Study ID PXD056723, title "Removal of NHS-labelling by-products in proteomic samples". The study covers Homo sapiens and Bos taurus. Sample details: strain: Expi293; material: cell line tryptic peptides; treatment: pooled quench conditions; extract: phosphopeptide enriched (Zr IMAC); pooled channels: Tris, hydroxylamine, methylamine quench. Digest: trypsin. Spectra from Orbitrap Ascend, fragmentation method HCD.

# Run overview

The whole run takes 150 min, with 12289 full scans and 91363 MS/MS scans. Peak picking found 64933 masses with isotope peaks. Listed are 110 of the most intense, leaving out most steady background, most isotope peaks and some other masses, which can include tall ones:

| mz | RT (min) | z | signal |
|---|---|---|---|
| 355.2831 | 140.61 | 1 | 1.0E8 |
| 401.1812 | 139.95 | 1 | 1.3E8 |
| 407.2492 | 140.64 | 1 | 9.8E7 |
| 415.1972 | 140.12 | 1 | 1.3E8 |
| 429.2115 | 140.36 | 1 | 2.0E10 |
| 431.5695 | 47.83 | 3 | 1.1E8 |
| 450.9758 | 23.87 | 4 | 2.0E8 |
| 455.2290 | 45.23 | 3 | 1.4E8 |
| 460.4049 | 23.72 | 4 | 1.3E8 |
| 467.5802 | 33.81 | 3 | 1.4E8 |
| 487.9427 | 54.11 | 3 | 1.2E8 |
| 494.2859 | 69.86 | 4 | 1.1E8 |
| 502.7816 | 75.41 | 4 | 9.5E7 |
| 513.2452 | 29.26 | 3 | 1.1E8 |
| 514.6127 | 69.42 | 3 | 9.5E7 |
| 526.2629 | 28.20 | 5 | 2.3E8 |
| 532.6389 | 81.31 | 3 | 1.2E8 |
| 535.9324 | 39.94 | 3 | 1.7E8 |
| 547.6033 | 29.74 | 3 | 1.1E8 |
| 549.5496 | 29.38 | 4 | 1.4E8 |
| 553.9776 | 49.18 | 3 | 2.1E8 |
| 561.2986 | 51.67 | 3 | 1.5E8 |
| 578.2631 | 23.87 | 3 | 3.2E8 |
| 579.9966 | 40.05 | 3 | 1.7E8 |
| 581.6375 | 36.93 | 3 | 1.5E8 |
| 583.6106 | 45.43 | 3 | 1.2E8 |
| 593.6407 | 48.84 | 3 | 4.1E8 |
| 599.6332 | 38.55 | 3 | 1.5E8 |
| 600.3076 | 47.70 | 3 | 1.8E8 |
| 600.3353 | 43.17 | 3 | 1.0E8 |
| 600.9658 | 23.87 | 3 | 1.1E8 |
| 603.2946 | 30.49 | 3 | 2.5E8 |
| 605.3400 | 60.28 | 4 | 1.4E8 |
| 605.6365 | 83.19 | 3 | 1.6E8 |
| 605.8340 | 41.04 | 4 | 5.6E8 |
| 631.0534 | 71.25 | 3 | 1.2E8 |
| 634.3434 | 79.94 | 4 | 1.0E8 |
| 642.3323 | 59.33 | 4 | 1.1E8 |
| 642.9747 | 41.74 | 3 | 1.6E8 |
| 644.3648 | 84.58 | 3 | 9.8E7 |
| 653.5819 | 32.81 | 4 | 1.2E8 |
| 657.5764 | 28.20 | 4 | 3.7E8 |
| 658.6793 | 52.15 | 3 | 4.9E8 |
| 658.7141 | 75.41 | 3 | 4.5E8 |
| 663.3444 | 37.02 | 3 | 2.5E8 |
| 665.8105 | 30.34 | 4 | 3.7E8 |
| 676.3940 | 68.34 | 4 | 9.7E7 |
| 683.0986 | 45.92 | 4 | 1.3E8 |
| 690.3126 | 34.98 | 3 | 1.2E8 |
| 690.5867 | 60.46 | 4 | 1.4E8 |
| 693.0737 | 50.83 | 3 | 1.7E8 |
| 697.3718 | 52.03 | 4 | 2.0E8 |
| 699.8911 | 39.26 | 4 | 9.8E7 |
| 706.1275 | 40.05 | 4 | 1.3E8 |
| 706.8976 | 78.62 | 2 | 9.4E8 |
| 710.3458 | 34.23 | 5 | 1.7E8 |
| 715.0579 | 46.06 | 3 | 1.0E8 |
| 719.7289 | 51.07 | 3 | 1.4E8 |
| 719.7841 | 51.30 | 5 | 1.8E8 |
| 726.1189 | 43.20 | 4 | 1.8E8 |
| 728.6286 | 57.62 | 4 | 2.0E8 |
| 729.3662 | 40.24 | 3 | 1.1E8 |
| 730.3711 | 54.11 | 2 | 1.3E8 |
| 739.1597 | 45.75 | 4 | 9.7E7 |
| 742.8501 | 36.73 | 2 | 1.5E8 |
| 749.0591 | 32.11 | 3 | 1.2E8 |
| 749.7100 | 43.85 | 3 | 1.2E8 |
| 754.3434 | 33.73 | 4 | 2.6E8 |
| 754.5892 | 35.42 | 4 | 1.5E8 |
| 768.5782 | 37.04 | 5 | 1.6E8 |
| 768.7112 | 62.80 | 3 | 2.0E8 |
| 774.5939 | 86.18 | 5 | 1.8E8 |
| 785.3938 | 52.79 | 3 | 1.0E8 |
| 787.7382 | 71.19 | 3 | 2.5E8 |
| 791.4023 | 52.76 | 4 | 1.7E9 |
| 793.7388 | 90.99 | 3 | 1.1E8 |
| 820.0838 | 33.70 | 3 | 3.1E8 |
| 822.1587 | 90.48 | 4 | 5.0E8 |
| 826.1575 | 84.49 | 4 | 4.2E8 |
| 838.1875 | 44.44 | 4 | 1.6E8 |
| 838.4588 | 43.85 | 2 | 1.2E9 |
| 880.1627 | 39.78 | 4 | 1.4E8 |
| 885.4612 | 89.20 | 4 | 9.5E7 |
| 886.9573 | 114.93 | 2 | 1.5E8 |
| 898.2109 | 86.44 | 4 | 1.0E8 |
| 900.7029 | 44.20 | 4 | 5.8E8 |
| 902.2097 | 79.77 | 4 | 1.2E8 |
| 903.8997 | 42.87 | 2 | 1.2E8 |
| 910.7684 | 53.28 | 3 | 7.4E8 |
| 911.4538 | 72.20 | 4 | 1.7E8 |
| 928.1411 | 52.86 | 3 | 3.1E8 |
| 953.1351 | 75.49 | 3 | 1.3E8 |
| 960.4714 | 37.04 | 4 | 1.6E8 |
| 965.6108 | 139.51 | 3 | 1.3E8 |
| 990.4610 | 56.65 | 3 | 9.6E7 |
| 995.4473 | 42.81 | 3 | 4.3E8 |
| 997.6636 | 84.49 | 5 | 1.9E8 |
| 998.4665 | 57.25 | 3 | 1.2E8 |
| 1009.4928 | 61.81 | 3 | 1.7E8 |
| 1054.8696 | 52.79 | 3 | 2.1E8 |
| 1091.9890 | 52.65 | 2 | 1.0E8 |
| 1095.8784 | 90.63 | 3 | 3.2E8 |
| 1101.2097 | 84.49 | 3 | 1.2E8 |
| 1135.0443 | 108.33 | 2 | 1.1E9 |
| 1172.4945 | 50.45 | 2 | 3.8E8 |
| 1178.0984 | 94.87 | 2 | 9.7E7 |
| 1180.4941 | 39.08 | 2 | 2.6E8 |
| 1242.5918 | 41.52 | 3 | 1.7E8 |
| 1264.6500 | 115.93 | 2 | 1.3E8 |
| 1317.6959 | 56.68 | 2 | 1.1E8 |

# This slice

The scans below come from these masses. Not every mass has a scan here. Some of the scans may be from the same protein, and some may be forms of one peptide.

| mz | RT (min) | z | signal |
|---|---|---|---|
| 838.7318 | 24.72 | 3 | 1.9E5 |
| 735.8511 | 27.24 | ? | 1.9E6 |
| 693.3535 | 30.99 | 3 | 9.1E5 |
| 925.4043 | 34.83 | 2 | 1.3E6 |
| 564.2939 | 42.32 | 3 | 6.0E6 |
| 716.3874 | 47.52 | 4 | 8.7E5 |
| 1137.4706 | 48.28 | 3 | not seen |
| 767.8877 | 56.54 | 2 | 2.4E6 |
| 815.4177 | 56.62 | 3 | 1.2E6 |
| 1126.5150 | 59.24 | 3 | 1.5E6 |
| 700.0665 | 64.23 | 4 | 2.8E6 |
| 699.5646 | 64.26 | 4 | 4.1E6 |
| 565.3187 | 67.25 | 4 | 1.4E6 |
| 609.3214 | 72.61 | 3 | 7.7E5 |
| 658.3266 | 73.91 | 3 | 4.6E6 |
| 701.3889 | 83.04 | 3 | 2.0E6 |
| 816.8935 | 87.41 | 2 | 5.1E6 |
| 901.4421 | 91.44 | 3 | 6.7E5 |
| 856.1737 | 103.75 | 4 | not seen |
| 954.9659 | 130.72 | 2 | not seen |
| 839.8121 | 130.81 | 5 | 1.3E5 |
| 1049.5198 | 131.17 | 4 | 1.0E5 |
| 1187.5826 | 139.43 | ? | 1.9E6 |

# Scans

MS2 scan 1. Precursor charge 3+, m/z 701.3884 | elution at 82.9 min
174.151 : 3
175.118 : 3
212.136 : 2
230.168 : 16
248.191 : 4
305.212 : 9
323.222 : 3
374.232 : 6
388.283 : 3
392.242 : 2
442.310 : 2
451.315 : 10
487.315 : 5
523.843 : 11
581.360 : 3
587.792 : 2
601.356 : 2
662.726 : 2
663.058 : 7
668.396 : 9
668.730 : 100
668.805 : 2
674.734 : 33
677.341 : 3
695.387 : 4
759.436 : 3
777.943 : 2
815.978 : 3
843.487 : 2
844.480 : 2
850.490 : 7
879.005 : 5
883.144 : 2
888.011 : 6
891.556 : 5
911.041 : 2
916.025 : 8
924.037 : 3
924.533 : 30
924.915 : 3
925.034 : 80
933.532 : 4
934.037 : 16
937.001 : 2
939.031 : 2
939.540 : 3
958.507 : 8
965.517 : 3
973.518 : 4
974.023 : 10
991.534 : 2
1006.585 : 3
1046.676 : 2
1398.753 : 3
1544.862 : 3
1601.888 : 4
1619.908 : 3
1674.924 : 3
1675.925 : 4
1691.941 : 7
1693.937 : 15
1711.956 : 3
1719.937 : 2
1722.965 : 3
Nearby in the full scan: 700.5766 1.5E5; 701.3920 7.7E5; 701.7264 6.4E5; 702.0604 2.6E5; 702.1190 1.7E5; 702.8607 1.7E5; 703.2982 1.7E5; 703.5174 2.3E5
Sequences that fit:
* [+304.2071]-S[+79.9663]LNLEDYK[+304.2071]K[+304.2071] (high)
From: RNA polymerase-associated protein RTF1 homolog (RTF1, Q92541)
Peak labels:
- intact tag, 305.212
- y2 2+, 442.310
- y1, 451.315
- b2-H3PO4, 487.315
- y3 2+, 523.843
- y4 2+, 581.360
- b3-H3PO4, 601.356
- precursor-H3PO4 3+, 668.730
- precursor-H2O 3+, 695.387
- y7 2+, 759.436
- y8 2+, 815.978
- b5-H3PO4, 843.487
- b6-H3PO4, 958.507
- y3, 1046.676

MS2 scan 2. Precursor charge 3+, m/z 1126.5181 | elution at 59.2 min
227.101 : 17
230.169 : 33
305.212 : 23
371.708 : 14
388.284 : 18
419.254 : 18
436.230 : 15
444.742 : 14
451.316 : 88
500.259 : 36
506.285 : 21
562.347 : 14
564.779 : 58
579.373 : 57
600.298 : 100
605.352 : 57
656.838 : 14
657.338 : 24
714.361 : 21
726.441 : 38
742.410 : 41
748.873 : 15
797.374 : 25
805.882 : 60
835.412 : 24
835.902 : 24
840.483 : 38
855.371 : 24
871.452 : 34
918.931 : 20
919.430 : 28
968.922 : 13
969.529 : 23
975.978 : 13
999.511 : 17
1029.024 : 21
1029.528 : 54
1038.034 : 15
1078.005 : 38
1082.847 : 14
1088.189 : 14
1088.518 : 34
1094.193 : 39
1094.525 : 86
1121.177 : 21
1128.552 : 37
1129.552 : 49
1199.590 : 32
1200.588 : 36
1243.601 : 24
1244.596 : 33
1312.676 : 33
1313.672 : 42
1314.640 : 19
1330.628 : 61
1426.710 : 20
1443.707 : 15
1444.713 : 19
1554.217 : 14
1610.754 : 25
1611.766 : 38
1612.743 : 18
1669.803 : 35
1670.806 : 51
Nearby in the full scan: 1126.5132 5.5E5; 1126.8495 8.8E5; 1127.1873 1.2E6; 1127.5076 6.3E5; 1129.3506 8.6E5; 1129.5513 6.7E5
Sequences that fit:
* [+304.2071]-NSVHEQEAINS[+79.9663]DPELSNC[+57.0215]ENFQK[+304.2071] (high)
From: Spindle and kinetochore-associated protein 3 (SKA3, Q8IX90)
Peak labels:
- int(PE), 227.101
- intact tag, 305.212
- b4 2+, 371.708
- b1, 419.254
- b5 2+, 436.230
- y1, 451.316
- b6 2+, 500.259
- b2, 506.285
- y2-NH3, 562.347
- b7 2+, 564.779
- y2, 579.373
- b8 2+, 600.298
- b3, 605.352
- b9 2+, 656.838
- y3, 726.441
- b4, 742.410
- b12-H3PO4 2+, 805.882
- y11 2+, 835.412
- y4, 840.483
- b5, 871.452
- b14-H3PO4 2+, 918.931
- b14-H3PO4 2+ M+1, 919.430
- y5, 969.529
- b6, 999.511
- b7, 1128.552
- y6, 1129.552
- b8, 1199.590
- b8 M+1, 1200.588
- y7, 1243.601
- y7 M+1, 1244.596
- b9, 1312.676
- b9 M+1, 1313.672
- y8, 1330.628
- b10, 1426.710
- y9, 1443.707
- y9 M+1, 1444.713
- b12-H3PO4, 1610.754
- b12-H3PO4 M+1, 1611.766
- y11, 1669.803
- y11 M+1, 1670.806

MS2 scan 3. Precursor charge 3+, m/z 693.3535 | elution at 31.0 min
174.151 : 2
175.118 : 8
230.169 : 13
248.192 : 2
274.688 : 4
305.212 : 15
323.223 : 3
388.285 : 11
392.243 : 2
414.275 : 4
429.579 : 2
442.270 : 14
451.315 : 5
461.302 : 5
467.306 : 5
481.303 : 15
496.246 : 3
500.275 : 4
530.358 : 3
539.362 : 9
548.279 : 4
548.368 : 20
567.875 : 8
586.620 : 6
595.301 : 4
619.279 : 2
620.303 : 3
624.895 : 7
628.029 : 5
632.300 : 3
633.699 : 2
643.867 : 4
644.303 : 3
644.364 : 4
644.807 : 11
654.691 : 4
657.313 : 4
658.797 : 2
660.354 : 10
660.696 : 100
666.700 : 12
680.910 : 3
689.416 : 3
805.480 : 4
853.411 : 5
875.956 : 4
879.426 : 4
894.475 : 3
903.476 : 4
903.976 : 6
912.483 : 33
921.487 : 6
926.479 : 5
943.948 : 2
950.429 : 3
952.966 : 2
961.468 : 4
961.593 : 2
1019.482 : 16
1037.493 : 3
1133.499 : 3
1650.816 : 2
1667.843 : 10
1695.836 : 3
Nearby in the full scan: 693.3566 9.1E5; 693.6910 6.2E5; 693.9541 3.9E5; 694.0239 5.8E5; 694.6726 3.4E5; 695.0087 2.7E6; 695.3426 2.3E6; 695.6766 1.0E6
Sequences that fit:
* [+304.2071]-SK[+304.2071]HPS[+79.9663]GSNVSFSR (fairly high)
From: Transmembrane protein 94 (TMEM94, Q12767)
Peak labels:
- y1, 175.118
- intact tag, 305.212
- b1, 392.243
- b3 2+, 481.303
- y4, 496.246
- precursor-H3PO4 3+, 660.696
- y8, 853.411
- b12-H3PO4 2+, 903.476
- b12-H3PO4 2+ M+1, 903.976
- b3, 961.593
- y10-H3PO4, 1019.482

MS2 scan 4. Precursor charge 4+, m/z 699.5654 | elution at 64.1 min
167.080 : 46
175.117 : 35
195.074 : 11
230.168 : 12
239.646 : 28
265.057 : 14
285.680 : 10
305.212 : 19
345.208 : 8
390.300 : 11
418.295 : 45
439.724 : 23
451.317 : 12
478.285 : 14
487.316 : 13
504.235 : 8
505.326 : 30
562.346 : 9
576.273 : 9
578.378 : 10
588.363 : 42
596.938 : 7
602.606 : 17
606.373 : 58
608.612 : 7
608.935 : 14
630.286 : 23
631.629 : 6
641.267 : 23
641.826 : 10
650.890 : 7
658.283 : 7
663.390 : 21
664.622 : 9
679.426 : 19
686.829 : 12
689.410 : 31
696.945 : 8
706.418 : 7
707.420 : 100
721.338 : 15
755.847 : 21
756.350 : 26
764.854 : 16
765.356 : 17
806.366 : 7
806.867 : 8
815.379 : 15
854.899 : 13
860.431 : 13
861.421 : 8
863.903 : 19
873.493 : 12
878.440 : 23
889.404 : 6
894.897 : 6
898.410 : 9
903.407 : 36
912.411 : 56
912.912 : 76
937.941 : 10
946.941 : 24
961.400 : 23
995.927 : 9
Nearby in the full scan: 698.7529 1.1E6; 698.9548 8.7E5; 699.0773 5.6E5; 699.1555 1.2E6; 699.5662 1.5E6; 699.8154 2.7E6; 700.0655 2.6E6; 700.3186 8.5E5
Sequences that fit:
* [+304.2071]-LSTTPS[+79.9663]PTSS[+79.9663]LHEDGVEDFRR (fairly high)
* [+304.2071]-LSTTPS[+79.9663]PTS[+79.9663]SLHEDGVEDFRR (very low)
Localization is not certain.
From: TOX high mobility group box family member 4 (TOX4, O94842)
Peak labels (first sequence):
- y1, 175.117
- y3 2+, 239.646
- int(PS[+79.9663]), 265.057
- intact tag, 305.212
- a1, 390.300
- b1, 418.295
- y7 2+, 439.724
- y3, 478.285
- b2-H2O, 487.316
- b2, 505.326
- a3, 578.378
- b3-H2O, 588.363
- b3, 606.373
- y15 3+, 608.935
- y10 2+, 630.286
- a4, 679.426
- y11 2+, 686.829
- b4-H2O, 689.410
- y17 3+, 696.945
- b4, 707.420
- y12-H3PO4 2+, 721.338
- y13-H3PO4 2+, 764.854
- y13-H3PO4 2+ M+1, 765.356
- y14-H3PO4 2+, 815.379
- y7-H2O, 860.431
- y7-NH3, 861.421
- y15-H3PO4 2+, 863.903
- b6-H3PO4, 873.493
- y7, 878.440
- y17-H3PO4 2+, 995.927

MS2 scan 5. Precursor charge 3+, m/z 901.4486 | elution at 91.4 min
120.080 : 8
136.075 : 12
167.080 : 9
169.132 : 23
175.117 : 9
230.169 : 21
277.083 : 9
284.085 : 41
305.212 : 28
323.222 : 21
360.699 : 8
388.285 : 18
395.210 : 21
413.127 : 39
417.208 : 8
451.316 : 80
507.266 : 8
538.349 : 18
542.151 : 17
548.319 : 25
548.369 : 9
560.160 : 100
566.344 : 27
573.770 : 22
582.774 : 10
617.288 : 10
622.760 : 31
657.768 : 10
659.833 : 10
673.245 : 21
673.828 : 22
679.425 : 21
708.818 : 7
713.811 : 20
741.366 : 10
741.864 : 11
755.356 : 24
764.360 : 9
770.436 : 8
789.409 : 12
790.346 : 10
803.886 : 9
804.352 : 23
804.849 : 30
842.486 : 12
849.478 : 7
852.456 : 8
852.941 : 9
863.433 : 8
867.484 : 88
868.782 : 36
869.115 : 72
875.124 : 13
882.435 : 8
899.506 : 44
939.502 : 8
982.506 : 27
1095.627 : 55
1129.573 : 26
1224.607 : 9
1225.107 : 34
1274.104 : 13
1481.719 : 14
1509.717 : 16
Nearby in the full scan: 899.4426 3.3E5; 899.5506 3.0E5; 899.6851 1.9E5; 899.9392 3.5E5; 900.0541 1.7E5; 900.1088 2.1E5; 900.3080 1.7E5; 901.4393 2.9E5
Sequences that fit:
* [+304.2071]-SDRGS[+79.9663]GQGDSLYPVGYLDK[+304.2071] (high)
From: ER membrane protein complex subunit 4 (EMC4, Q5J8M3)
Peak labels:
- Y immonium, 136.075
- intact tag, 305.212
- b4 2+, 360.699
- b5-H3PO4 2+, 395.210
- int(YPVG), 417.208
- y1, 451.316
- b2, 507.266
- y7 2+, 548.319
- y2, 566.344
- b9-H3PO4 2+, 573.770
- b10-H3PO4 2+, 617.288
- b9 2+, 622.760
- b10-NH3 2+, 657.768
- b11-H3PO4 2+, 673.828
- y3, 679.425
- b11-H2O 2+, 713.811
- b12-H3PO4 2+, 755.356
- b5-H3PO4, 789.409
- b13-H3PO4 2+, 803.886
- b12 2+, 804.352
- b12 2+ M+1, 804.849
- y4, 842.486
- precursor-H3PO4 3+, 868.782
- precursor-H3PO4 3+ M+1, 869.115
- y5, 899.506
- y7, 1095.627
- b12-H3PO4, 1509.717

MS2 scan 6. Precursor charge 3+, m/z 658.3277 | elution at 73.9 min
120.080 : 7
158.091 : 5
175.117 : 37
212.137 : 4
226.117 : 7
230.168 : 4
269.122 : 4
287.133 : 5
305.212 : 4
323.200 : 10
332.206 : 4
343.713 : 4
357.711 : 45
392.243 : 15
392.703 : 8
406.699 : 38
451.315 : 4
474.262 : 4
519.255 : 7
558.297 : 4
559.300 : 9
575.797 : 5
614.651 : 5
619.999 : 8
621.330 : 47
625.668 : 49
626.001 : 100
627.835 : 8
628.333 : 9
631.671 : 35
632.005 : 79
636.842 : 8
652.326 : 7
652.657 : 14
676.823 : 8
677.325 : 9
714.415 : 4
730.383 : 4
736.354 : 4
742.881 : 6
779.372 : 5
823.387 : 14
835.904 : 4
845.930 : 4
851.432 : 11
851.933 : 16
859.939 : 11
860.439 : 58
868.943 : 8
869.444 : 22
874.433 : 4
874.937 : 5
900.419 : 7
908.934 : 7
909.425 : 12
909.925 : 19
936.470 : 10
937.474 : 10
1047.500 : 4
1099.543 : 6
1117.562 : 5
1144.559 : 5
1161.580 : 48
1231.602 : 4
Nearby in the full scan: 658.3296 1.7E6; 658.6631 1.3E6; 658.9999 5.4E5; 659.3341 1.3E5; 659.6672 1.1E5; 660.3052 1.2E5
Sequences that fit:
* [+304.2071]-SPRS[+79.9663]PQLSDFGLER (high)
From: Spindle and kinetochore-associated protein 3 (SKA3, Q8IX90)
Peak labels:
- F immonium, 120.080
- y1-NH3, 158.091
- y1, 175.117
- int(PQ), 226.117
- y2-NH3, 287.133
- intact tag, 305.212
- b3 2+, 323.200
- b4-H3PO4 2+, 357.711
- b1, 392.243
- b4 2+, 406.699
- y4, 474.262
- b6 2+, 519.255
- b7 2+, 575.797
- y5, 621.330
- precursor-H3PO4 3+, 625.668
- precursor-H3PO4 3+ M+1, 626.001
- b9-H3PO4 2+, 627.835
- b9-H3PO4 2+ M+1, 628.333
- precursor-H2O 3+, 652.326
- precursor-NH3 3+, 652.657
- b9 2+, 676.823
- b9 2+ M+1, 677.325
- b4-H3PO4, 714.415
- y6, 736.354
- y7, 823.387
- y8, 936.470
- y8 M+1, 937.474
- y9-NH3, 1047.500
- y10-NH3, 1144.559
- y10, 1161.580

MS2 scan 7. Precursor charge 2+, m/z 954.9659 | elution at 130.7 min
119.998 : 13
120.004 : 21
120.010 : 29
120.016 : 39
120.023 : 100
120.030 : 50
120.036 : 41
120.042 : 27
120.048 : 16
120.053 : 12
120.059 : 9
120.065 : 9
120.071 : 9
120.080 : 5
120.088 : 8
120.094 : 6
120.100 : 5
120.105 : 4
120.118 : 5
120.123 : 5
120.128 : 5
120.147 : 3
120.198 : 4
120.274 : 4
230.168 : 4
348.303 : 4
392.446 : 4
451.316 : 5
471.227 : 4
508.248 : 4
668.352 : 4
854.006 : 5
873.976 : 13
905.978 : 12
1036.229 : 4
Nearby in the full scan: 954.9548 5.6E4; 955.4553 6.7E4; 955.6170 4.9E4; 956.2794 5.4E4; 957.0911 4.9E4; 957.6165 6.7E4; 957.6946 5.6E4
Sequences that fit: not identified

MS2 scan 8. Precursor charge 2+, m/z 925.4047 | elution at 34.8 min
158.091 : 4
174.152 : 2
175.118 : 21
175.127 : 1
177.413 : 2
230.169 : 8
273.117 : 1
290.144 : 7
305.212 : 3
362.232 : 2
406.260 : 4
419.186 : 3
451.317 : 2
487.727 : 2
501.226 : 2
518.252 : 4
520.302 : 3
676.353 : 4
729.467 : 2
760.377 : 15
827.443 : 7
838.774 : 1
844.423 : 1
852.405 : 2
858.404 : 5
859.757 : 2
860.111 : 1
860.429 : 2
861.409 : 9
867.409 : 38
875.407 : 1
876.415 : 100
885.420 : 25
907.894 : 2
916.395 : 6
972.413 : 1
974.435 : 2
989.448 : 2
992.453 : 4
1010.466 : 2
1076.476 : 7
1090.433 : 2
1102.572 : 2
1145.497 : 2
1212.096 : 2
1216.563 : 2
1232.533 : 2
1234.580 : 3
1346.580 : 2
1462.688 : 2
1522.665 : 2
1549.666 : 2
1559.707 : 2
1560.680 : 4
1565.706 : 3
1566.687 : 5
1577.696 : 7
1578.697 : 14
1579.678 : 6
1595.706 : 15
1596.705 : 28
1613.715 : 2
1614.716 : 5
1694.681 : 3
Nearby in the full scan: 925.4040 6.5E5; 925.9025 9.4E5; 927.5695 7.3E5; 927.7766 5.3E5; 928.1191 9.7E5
Sequences that fit:
* [+304.2071]-TNSS[+79.9663]SNDLEVEDR (medium)
* [+304.2071]-TNS[+79.9663]SSNDLEVEDR (very low)
Localization is not certain.
From: Spindle and kinetochore-associated protein 3 (SKA3, Q8IX90)
Peak labels (first sequence):
- y1-NH3, 158.091
- y1, 175.118
- y2-NH3, 273.117
- y2, 290.144
- intact tag, 305.212
- b1, 406.260
- y3, 419.186
- y4-NH3, 501.226
- y4, 518.252
- b2, 520.302
- b4-H3PO4, 676.353
- y6, 760.377
- y7, 875.407
- precursor-H3PO4 2+, 876.415
- precursor-H2O 2+, 916.395
- y8-NH3, 972.413
- y8, 989.448
- b7-H3PO4, 992.453
- y9, 1076.476
- b7, 1090.433
- y10-H3PO4, 1145.497
- y11-H3PO4, 1232.533
- b9-H3PO4, 1234.580
- y12-H3PO4, 1346.580
- b11-H3PO4, 1462.688
- b11, 1560.680

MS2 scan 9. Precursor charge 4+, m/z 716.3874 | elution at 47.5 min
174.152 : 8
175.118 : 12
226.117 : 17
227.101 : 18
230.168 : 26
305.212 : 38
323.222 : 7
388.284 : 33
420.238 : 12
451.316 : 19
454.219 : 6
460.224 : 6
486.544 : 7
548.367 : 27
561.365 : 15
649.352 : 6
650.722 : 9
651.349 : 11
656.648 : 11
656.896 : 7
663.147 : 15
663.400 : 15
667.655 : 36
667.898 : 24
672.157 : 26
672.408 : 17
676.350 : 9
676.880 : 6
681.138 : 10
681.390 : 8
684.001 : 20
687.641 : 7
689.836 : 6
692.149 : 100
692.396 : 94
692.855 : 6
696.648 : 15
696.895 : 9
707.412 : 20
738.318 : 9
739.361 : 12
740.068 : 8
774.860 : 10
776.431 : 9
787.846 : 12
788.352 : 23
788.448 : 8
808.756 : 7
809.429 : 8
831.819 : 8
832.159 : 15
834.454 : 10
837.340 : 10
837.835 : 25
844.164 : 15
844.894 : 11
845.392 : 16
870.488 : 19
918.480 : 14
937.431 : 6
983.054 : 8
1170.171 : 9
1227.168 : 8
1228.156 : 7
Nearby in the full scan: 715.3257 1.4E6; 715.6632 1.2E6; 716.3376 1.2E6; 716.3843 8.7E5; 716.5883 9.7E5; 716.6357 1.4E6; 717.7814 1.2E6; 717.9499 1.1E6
Sequences that fit:
* [+304.2071]-DQQLEPK[+304.2071]K[+304.2071]S[+79.9663]TS[+79.9663]PK[+304.2071] (low)
* [+304.2071]-DQQLEPK[+304.2071]K[+304.2071]ST[+79.9663]S[+79.9663]PK[+304.2071] (very low)
* [+304.2071]-DQQLEPK[+304.2071]K[+304.2071]S[+79.9663]T[+79.9663]SPK[+304.2071] (very low)
Localization is not certain.
From: Stromal membrane-associated protein 1 (SMAP1, Q8IYB5)
Peak labels (first sequence):
- intact tag, 305.212
- b1, 420.238
- y1, 451.316
- y2, 548.367
- b3, 676.350
- b5, 918.480

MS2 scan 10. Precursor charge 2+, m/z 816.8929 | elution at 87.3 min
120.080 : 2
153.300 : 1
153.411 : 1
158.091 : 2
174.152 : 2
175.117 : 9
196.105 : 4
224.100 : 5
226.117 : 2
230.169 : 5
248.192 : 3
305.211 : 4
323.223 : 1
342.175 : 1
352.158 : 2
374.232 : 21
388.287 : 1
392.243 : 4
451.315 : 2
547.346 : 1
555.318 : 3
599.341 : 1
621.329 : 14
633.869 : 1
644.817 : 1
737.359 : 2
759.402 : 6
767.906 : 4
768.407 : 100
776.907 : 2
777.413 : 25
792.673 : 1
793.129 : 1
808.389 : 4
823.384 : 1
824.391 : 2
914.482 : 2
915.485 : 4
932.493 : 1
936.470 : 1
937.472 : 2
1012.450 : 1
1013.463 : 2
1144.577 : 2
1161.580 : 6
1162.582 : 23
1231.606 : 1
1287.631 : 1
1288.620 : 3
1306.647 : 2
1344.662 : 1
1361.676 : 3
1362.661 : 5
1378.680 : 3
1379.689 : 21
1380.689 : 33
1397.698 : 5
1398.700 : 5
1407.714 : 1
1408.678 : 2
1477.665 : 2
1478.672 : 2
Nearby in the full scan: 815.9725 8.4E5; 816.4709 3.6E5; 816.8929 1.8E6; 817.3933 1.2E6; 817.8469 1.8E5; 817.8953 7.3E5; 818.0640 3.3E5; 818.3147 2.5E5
Relative to scan 6, the neutral mass is about 340.19 Da lighter. Recurring here: that scan's y1, y5, y7, y8 and y10.
Sequences that fit:
* [+304.2071]-S[+79.9663]PQLSDFGLER (fairly high)
From: Spindle and kinetochore-associated protein 3 (SKA3, Q8IX90)
Peak labels:
- F immonium, 120.080
- y1-NH3, 158.091
- y1, 175.117
- intact tag, 305.211
- b3-H3PO4, 599.341
- y5, 621.329
- precursor-H3PO4 2+, 767.906
- y7, 823.384
- b6-H3PO4, 914.482
- y8, 936.470
- b6, 1012.450
- y10, 1161.580

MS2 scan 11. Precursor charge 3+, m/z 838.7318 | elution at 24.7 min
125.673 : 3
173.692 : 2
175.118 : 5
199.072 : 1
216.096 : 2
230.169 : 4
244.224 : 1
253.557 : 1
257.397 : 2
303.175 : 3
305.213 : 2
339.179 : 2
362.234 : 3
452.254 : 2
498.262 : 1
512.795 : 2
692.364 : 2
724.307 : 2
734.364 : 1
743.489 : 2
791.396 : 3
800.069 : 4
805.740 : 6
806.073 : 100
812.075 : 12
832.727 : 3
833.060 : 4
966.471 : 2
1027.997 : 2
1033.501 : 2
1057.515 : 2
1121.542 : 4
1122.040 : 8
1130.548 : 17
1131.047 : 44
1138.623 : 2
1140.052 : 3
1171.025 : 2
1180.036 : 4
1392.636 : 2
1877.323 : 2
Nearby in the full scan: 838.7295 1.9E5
Sequences that fit:
* [+304.2071]-GSGGGGGGGGQGSTNYGK[+304.2071]S[+79.9663]QR (fairly high)
From: Isoform 3 of Heterogeneous nuclear ribonucleoprotein A/B (HNRNPAB, Q99729-3)
Peak labels:
- y1, 175.118
- int(TN), 216.096
- y2, 303.175
- intact tag, 305.213
- b1, 362.234
- y6-H3PO4 2+, 512.795
- y10-H3PO4 2+, 692.364
- b7, 734.364
- b8, 791.396
- precursor-H3PO4 3+, 806.073
- precursor-H2O 3+, 832.727
- precursor-NH3 3+, 833.060
- y20-H3PO4 2+, 1027.997
- b11, 1033.501
- b19-H3PO4 2+, 1057.515
- b20-H3PO4 2+, 1121.542
- b20-H3PO4 2+ M+1, 1122.040
- y7-H3PO4, 1138.623
- b15, 1392.636

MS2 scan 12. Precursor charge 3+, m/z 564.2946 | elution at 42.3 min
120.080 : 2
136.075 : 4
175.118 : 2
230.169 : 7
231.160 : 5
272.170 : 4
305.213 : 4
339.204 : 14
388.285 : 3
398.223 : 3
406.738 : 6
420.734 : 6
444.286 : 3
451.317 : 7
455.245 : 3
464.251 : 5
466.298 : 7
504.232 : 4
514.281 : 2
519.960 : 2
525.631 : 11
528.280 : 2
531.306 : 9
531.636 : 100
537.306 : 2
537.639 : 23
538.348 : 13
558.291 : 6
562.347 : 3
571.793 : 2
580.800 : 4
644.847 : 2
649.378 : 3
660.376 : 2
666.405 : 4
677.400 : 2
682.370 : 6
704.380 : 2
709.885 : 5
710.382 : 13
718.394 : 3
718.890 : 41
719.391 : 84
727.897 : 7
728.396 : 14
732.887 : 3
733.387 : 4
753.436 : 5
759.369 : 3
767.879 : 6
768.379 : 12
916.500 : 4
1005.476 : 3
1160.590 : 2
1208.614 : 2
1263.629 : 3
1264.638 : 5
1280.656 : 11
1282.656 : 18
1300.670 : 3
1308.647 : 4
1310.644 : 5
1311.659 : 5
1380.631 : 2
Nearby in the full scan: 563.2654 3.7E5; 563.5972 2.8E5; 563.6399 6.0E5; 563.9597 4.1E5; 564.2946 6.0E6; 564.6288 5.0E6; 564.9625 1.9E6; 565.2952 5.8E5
Sequences that fit:
* [+304.2071]-RFS[+79.9663]YSQSK[+304.2071] (high)
From: Serine/arginine-rich splicing factor 12 (SRSF12, Q8WXF0)
Peak labels:
- F immonium, 120.080
- Y immonium, 136.075
- b1 2+, 231.160
- intact tag, 305.213
- b3-H3PO4 2+, 339.204
- b4-H3PO4 2+, 420.734
- y1, 451.317
- b5-H3PO4 2+, 464.251
- b5-H2O 2+, 504.232
- b6-H3PO4 2+, 528.280
- precursor-H3PO4 3+, 531.636
- y2, 538.348
- precursor-H2O 3+, 558.291
- b7-H3PO4 2+, 571.793
- y3-NH3, 649.378
- y3, 666.405
- b3-H3PO4, 677.400
- y4, 753.436
- y5, 916.500

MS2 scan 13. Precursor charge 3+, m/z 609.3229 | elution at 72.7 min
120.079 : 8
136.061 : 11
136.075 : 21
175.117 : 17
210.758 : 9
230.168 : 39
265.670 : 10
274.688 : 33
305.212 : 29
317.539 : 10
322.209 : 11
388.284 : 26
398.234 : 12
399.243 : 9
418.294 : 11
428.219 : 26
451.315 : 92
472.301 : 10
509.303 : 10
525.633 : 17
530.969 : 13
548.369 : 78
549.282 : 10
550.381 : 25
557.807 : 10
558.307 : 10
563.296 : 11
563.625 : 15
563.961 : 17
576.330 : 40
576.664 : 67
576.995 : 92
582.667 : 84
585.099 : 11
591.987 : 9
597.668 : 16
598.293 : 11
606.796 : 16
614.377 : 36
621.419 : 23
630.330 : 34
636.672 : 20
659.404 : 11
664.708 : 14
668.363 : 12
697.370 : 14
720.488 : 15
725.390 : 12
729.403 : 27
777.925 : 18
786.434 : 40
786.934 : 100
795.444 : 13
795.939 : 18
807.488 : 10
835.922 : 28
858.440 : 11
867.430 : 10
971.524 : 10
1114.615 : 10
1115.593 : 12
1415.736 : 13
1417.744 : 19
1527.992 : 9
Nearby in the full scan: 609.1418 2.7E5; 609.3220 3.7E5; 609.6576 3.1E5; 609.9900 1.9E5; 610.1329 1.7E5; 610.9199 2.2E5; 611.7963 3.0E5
Sequences that fit:
* [+304.2071]-RS[+79.9663]LNLEDYK[+304.2071] (high)
From: RNA polymerase-associated protein RTF1 homolog (RTF1, Q92541)
Peak labels:
- Y immonium, 136.075
- b2-H3PO4 2+, 265.670
- intact tag, 305.212
- b3-H3PO4 2+, 322.209
- b4 2+, 428.219
- y1, 451.315
- b6 2+, 549.282
- b7-H3PO4 2+, 557.807
- b7-H3PO4 2+ M+1, 558.307
- precursor-H3PO4 3+, 576.664
- precursor-H3PO4 3+ M+1, 576.995
- b7 2+, 606.796
- y2, 614.377
- y3, 729.403
- y4, 858.440
- y5, 971.524
- b7-H3PO4, 1114.615

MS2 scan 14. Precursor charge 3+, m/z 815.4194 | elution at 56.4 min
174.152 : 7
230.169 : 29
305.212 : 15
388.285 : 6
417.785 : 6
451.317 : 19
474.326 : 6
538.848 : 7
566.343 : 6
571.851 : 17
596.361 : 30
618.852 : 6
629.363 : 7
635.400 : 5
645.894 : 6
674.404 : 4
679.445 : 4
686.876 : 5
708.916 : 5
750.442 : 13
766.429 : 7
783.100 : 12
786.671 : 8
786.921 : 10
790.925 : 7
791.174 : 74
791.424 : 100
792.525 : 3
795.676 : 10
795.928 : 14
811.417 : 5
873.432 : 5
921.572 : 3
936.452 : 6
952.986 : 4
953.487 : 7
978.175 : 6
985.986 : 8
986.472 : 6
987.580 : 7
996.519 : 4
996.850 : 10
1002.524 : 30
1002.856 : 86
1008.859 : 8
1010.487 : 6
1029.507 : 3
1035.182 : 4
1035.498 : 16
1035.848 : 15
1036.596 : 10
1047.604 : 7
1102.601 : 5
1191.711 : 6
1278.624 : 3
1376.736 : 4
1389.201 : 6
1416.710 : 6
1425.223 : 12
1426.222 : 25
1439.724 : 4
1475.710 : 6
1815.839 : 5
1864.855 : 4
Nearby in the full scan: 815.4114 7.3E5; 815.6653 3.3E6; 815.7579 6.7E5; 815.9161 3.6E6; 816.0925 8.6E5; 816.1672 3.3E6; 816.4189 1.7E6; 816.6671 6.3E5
Sequences that fit:
* [+304.2071]-S[+79.9663]QPVSLPEELNRVRLS[+79.9663]R (very low)
* [+304.2071]-S[+79.9663]QPVS[+79.9663]LPEELNRVRLSR (very low)
Localization is not certain.
From: RNA polymerase-associated protein RTF1 homolog (RTF1, Q92541), if the peptide is right
Peak labels (first sequence):
- intact tag, 305.212
- b6, 996.519

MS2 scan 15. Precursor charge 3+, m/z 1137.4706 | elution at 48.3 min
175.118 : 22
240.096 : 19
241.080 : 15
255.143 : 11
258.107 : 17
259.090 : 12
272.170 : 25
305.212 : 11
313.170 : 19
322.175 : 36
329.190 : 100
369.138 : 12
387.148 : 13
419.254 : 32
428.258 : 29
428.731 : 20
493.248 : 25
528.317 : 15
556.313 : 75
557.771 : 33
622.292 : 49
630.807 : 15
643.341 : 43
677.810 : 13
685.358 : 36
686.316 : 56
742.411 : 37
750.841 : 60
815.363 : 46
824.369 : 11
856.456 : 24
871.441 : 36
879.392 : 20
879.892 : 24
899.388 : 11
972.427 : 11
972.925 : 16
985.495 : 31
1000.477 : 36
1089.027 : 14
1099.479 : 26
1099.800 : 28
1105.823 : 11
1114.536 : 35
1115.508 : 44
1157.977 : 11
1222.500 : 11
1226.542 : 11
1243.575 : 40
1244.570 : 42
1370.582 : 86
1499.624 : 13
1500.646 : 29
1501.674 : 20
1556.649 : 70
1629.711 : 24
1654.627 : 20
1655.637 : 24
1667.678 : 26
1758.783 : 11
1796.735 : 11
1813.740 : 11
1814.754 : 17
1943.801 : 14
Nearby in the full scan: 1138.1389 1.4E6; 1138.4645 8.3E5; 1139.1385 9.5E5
Sequences that fit:
* [+304.2071]-RC[+57.0215]QC[+57.0215]QGGHC[+57.0215]DLHTGRC[+57.0215]T[+79.9663]C[+57.0215]PPGLGGER (very low)
* [+304.2071]-DS[+79.9663]TAFQS[+79.9663]IPQGAFDEAGS[+79.9663]C[+57.0215]LVEVPGQR (very low)
* [+304.2071]-DST[+79.9663]AFQS[+79.9663]IPQGAFDEAGS[+79.9663]C[+57.0215]LVEVPGQR (very low)
* [+304.2071]-DS[+79.9663]T[+79.9663]AFQS[+79.9663]IPQGAFDEAGSC[+57.0215]LVEVPGQR (very low)
Peak labels (first sequence):
- y1, 175.118
- intact tag, 305.212
- y7, 685.358
- y17-H2O 2+, 972.925
- b12-NH3, 1796.735

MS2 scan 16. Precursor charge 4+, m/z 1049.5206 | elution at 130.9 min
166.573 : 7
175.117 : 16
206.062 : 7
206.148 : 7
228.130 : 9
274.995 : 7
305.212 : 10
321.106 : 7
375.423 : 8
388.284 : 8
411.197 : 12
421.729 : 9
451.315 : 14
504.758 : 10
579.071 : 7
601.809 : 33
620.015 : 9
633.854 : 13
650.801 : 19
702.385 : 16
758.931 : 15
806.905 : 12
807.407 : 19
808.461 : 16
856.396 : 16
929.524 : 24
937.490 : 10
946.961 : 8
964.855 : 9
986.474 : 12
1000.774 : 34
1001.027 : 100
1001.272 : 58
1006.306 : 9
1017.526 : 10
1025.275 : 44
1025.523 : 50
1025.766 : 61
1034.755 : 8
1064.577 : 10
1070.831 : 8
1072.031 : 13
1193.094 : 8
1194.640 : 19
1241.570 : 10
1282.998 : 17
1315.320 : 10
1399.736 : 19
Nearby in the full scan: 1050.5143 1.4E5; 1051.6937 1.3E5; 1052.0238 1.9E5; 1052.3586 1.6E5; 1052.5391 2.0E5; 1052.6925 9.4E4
Sequences that fit:
* [+304.2071]-GIK[+304.2071]DDEHIVLEPGDLFPPFS[+79.9663]PPPS[+79.9663]PRGEVER (fairly high)
From: Transmembrane protein 94 (TMEM94, Q12767)
Peak labels:
- y1, 175.117
- intact tag, 305.212
- y7 2+, 421.729
- y9-H3PO4 2+, 504.758
- y11-H3PO4 2+, 601.809
- b11 3+, 620.015
- b6 2+, 633.854
- y11 2+, 650.801
- b7 2+, 702.385
- b8 2+, 758.931
- b9 2+, 808.461
- b11 2+, 929.524
- y22-H3PO4 2+, 1241.570

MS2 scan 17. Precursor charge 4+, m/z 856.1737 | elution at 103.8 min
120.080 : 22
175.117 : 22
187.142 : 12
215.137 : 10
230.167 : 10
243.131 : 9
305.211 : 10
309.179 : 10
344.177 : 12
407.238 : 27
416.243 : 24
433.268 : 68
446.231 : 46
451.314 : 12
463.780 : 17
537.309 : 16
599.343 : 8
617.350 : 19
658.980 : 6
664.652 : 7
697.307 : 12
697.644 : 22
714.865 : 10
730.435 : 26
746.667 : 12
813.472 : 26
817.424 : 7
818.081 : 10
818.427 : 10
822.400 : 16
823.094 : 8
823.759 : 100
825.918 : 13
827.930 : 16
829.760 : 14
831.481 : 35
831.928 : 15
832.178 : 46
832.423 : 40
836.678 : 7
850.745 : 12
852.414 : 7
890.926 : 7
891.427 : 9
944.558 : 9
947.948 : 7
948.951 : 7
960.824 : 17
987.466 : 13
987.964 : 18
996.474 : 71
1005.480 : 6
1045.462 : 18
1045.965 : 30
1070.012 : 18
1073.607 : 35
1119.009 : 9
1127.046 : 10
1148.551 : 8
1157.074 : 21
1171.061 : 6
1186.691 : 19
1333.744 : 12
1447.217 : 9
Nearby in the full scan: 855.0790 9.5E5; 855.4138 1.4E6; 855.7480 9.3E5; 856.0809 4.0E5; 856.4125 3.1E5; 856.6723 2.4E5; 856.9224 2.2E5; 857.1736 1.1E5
Sequences that fit: not identified

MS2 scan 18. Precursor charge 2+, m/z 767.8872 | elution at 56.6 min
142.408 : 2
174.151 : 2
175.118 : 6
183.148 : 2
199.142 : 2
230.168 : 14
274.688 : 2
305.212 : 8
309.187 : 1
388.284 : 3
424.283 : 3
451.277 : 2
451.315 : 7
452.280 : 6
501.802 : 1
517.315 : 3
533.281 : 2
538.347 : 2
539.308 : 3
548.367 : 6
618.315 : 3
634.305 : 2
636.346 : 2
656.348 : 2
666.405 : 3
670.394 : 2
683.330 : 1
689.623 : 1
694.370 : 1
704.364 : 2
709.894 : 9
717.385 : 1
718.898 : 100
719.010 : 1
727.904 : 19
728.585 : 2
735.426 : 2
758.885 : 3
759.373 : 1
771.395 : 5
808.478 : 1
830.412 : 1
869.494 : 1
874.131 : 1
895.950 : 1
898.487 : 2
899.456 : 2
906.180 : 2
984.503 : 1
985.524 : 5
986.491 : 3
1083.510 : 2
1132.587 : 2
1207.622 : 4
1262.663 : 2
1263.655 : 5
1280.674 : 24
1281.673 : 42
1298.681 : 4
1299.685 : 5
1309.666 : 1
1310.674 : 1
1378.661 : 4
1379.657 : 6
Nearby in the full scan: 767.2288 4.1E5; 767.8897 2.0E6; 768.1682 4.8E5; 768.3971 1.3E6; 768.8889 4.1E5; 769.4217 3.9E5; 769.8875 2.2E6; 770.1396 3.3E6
Relative to scan 12, this peptide measures about 156.10 Da lighter. The peaks in common include that scan's y1, y2 and y3.
Sequences that fit:
* [+304.2071]-FSYS[+79.9663]QSK[+304.2071] (fairly high)
From: Serine/arginine-rich splicing factor 12 (SRSF12, Q8WXF0)
Peak labels:
- intact tag, 305.212
- a1, 424.283
- y1, 451.315
- b1, 452.280
- y2, 538.347
- b2, 539.308
- y3, 666.405
- precursor-H3PO4 2+, 718.898
- y4-H3PO4, 735.426
- precursor-H2O 2+, 758.885
- precursor-NH3 2+, 759.373
- b4-H3PO4, 771.395
- y5-H3PO4, 898.487
- b5-H3PO4, 899.456
- y6-H3PO4, 985.524
- b6-H3PO4, 986.491
- y6, 1083.510

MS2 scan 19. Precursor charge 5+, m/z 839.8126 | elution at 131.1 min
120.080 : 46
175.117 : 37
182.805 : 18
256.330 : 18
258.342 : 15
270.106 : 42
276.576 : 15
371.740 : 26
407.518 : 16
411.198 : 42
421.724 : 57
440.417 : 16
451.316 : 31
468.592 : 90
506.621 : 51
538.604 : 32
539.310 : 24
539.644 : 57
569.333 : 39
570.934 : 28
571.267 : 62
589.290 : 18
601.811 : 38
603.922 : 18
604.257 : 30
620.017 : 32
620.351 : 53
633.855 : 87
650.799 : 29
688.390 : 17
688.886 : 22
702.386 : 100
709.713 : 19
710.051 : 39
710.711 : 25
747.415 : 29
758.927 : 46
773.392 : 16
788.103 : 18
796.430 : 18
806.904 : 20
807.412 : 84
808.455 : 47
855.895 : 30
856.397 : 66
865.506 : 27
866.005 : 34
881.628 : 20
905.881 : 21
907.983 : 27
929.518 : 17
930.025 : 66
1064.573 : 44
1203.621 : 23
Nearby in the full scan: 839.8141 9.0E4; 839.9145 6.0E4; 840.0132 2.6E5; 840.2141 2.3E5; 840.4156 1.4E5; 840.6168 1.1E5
The same neutral mass as scan 16, in a different charge state and at about the same time. Recurring here: scan 16's b7 2+, b8 2+, b9 2+, b11 2+, b11 3+, y1, y7 2+ and y11 2+.
Sequences that fit:
* [+304.2071]-GIK[+304.2071]DDEHIVLEPGDLFPPFS[+79.9663]PPPS[+79.9663]PRGEVER (fairly high)
From: Transmembrane protein 94 (TMEM94, Q12767)
Peak labels:
- F immonium, 120.080
- y1, 175.117
- int(PGD), 270.106
- y7 2+, 421.724
- b7 3+, 468.592
- b9 3+, 539.310
- b5 2+, 569.333
- y5, 589.290
- y11-H3PO4 2+, 601.811
- b11 3+, 620.017
- b11 3+ M+1, 620.351
- b6 2+, 633.855
- y11 2+, 650.799
- b7 2+, 702.386
- b14 3+, 709.713
- b14 3+ M+1, 710.051
- b15 3+, 747.415
- b8 2+, 758.927
- b16 3+, 796.430
- b9 2+, 808.455
- y15-H3PO4 2+, 855.895
- b11 2+, 929.518

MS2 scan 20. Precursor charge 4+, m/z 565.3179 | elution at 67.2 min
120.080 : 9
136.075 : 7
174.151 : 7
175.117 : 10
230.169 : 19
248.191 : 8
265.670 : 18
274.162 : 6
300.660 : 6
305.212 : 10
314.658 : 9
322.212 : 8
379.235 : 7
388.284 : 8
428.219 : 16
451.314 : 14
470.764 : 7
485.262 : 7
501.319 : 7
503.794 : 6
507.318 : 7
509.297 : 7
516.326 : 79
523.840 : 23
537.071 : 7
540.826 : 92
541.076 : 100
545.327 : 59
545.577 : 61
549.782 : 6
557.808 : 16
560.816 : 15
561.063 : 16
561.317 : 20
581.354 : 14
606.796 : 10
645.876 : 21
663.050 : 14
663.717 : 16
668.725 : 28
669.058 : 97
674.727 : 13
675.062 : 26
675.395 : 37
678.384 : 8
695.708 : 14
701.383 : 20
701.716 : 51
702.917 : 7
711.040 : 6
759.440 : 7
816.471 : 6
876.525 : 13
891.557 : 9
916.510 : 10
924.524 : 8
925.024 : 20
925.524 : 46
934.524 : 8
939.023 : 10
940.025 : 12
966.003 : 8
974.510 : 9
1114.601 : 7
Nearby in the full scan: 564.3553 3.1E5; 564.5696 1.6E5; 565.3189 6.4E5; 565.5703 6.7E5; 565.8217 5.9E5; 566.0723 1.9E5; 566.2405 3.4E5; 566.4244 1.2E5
Relative to scan 1, the neutral mass is about 156.10 Da heavier. The peaks in common include scan 1's y1, y3 2+, y4 2+ and y7 2+.
Sequences that fit:
* [+304.2071]-RS[+79.9663]LNLEDYK[+304.2071]K[+304.2071] (high)
From: RNA polymerase-associated protein RTF1 homolog (RTF1, Q92541)
Peak labels:
- Y immonium, 136.075
- b2-H3PO4 2+, 265.670
- intact tag, 305.212
- b2 2+, 314.658
- b3-H3PO4 2+, 322.212
- b4-H3PO4 2+, 379.235
- b4 2+, 428.219
- y1, 451.314
- y3 2+, 523.840
- precursor-H3PO4 4+, 540.826
- precursor-H3PO4 4+ M+1, 541.076
- b7-H3PO4 2+, 557.808
- precursor-H2O 4+, 560.816
- precursor-NH3 4+, 561.063
- precursor-NH3 4+ M+1, 561.317
- y4 2+, 581.354
- b7 2+, 606.796
- y5 2+, 645.876
- y7 2+, 759.440
- b7-H3PO4, 1114.601

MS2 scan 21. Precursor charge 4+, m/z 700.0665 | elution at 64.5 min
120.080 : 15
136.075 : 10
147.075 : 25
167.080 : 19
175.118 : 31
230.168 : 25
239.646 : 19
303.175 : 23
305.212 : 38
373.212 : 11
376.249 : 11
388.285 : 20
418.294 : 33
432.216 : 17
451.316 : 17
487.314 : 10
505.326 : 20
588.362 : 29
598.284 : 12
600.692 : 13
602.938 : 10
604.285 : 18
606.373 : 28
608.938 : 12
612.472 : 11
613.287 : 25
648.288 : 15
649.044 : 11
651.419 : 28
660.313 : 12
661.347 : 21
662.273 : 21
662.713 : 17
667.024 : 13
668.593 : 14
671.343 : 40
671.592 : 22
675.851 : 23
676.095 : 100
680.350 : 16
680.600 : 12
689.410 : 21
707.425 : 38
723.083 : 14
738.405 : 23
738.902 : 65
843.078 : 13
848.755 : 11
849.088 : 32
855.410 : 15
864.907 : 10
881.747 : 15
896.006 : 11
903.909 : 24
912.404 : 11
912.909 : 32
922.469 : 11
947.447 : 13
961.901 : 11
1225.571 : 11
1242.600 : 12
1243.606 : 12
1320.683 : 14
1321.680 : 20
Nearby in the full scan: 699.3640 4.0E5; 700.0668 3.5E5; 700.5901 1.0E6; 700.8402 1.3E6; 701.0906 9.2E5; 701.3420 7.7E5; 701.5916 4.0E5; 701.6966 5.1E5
Sequences that fit:
* [+304.2071]-LSTTPS[+79.9663]PTSS[+79.9663]LHEDGVEDFRR as its M+2 isotope (very low)
* [+304.2071]-LSTTPS[+79.9663]PTS[+79.9663]SLHEDGVEDFRR as its M+2 isotope (very low)
* [+304.2071]-LSTTPS[+79.9663]PT[+79.9663]SSLHEDGVEDFRR as its M+2 isotope (very low)
* [+304.2071]-LSTTPSPTS[+79.9663]S[+79.9663]LHEDGVEDFRR as its M+2 isotope (very low)
Localization is not certain.
From: TOX high mobility group box family member 4 (TOX4, O94842), if the peptide is right
Peak labels (first sequence):
- F immonium, 120.080
- y1, 175.118
- y3 2+, 239.646
- intact tag, 305.212
- b1, 418.294
- b2-H2O, 487.314
- b2, 505.326
- b3-H2O, 588.362
- b3, 606.373
- y15 3+, 608.938
- b4-H2O, 689.410
- b4, 707.425

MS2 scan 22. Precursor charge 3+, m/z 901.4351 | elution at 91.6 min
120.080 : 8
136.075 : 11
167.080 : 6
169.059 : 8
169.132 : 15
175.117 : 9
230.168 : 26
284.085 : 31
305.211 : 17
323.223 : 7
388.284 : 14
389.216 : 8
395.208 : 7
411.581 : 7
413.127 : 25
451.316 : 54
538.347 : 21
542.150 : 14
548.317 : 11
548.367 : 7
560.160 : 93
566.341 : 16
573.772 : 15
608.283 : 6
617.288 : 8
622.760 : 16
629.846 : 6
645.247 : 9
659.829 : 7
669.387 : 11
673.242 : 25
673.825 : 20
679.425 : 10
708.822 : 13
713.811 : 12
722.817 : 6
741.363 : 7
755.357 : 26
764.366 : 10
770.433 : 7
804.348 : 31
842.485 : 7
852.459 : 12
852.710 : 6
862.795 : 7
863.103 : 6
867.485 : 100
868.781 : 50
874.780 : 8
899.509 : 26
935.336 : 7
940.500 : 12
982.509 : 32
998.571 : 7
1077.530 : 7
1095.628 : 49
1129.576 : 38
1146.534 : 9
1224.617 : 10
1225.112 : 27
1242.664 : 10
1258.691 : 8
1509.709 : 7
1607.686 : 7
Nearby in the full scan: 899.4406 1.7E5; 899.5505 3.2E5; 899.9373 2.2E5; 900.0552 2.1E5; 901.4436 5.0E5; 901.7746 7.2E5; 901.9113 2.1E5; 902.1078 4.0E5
The same precursor as scan 5 and at about the same time. The peaks in common include scan 5's b12 2+, y1, y2, y3, y4, y5, y7 and y7 2+.
Sequences that fit:
* [+304.2071]-SDRGS[+79.9663]GQGDSLYPVGYLDK[+304.2071] (low)
* [+304.2071]-S[+79.9663]DRGSGQGDSLYPVGYLDK[+304.2071] (low)
Localization is not certain.
From: ER membrane protein complex subunit 4 (EMC4, Q5J8M3)
Peak labels (first sequence):
- Y immonium, 136.075
- intact tag, 305.211
- b5-H3PO4 2+, 395.208
- y1, 451.316
- y7 2+, 548.317
- y2, 566.341
- b9-H3PO4 2+, 573.772
- b10-H3PO4 2+, 617.288
- b9 2+, 622.760
- y8 2+, 629.846
- b11-H3PO4 2+, 673.825
- y3, 679.425
- b11-H2O 2+, 713.811
- b11 2+, 722.817
- b12-H3PO4 2+, 755.357
- b12 2+, 804.348
- y4, 842.485
- precursor-H3PO4 3+, 868.781
- y5, 899.509
- y6, 998.571
- y7, 1095.628
- b9-H3PO4, 1146.534
- y8, 1258.691
- b12-H3PO4, 1509.709
- b12, 1607.686

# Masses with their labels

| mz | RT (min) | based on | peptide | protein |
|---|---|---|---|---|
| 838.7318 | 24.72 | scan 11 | [+304.2071]-GSGGGGGGGGQGSTNYGK[+304.2071]S[+79.9663]QR | HNRNPAB |
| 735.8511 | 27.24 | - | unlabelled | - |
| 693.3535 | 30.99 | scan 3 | [+304.2071]-SK[+304.2071]HPS[+79.9663]GSNVSFSR | TMEM94 |
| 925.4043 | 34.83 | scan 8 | [+304.2071]-TNSS[+79.9663]SNDLEVEDR (site uncertain) | SKA3 |
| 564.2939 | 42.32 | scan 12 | [+304.2071]-RFS[+79.9663]YSQSK[+304.2071] | SRSF12 |
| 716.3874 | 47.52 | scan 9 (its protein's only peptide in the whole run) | [+304.2071]-DQQLEPK[+304.2071]K[+304.2071]S[+79.9663]TS[+79.9663]PK[+304.2071] (site uncertain) | SMAP1 (rests on one peptide) |
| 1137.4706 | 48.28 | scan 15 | [+304.2071]-RC[+57.0215]QC[+57.0215]QGGHC[+57.0215]DLHTGRC[+57.0215]T[+79.9663]C[+57.0215]PPGLGGER (only a guess) | - |
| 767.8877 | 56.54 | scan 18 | [+304.2071]-FSYS[+79.9663]QSK[+304.2071] | SRSF12 |
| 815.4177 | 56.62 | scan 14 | [+304.2071]-S[+79.9663]QPVSLPEELNRVRLS[+79.9663]R (only a guess) | RTF1, if the peptide is right |
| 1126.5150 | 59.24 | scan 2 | [+304.2071]-NSVHEQEAINS[+79.9663]DPELSNC[+57.0215]ENFQK[+304.2071] | SKA3 |
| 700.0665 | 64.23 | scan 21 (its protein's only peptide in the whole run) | [+304.2071]-LSTTPS[+79.9663]PTSS[+79.9663]LHEDGVEDFRR as its M+2 isotope (only a guess) | TOX4, if the peptide is right (rests on one peptide) |
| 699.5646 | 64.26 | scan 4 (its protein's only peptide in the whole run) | [+304.2071]-LSTTPS[+79.9663]PTSS[+79.9663]LHEDGVEDFRR (site uncertain) | TOX4 (rests on one peptide) |
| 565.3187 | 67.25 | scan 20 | [+304.2071]-RS[+79.9663]LNLEDYK[+304.2071]K[+304.2071] | RTF1 |
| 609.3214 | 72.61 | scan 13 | [+304.2071]-RS[+79.9663]LNLEDYK[+304.2071] | RTF1 |
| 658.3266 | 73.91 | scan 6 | [+304.2071]-SPRS[+79.9663]PQLSDFGLER | SKA3 |
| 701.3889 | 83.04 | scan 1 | [+304.2071]-S[+79.9663]LNLEDYK[+304.2071]K[+304.2071] | RTF1 |
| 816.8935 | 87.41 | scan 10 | [+304.2071]-S[+79.9663]PQLSDFGLER | SKA3 |
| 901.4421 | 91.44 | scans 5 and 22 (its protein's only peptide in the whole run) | [+304.2071]-SDRGS[+79.9663]GQGDSLYPVGYLDK[+304.2071] | EMC4 (rests on one peptide) |
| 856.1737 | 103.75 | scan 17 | unlabelled | - |
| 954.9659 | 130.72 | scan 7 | unlabelled | - |
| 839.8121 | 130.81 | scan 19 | [+304.2071]-GIK[+304.2071]DDEHIVLEPGDLFPPFS[+79.9663]PPPS[+79.9663]PRGEVER | TMEM94 |
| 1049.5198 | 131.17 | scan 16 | [+304.2071]-GIK[+304.2071]DDEHIVLEPGDLFPPFS[+79.9663]PPPS[+79.9663]PRGEVER | TMEM94 |
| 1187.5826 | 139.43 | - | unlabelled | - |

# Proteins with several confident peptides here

- Scans 1, 13 and 20: 3 peptides of RNA polymerase-associated protein RTF1 homolog (RTF1, Q92541). These scans cover residues 696-705 of its 710 residues. Scan 14 may belong here too.
- Scans 2, 6, 8 and 10: 4 peptides of Spindle and kinetochore-associated protein 3 (SKA3, Q8IX90). These scans cover residues 109-131, 152-165 and 315-327 of its 412 residues.
- Scans 3, 16 and 19: 2 peptides of Transmembrane protein 94 (TMEM94, Q12767). These scans cover residues 202-232 and 509-521 of its 1356 residues.
- Scans 12 and 18: 2 peptides of Serine/arginine-rich splicing factor 12 (SRSF12, Q8WXF0). These scans cover residues 144-151 of its 261 residues.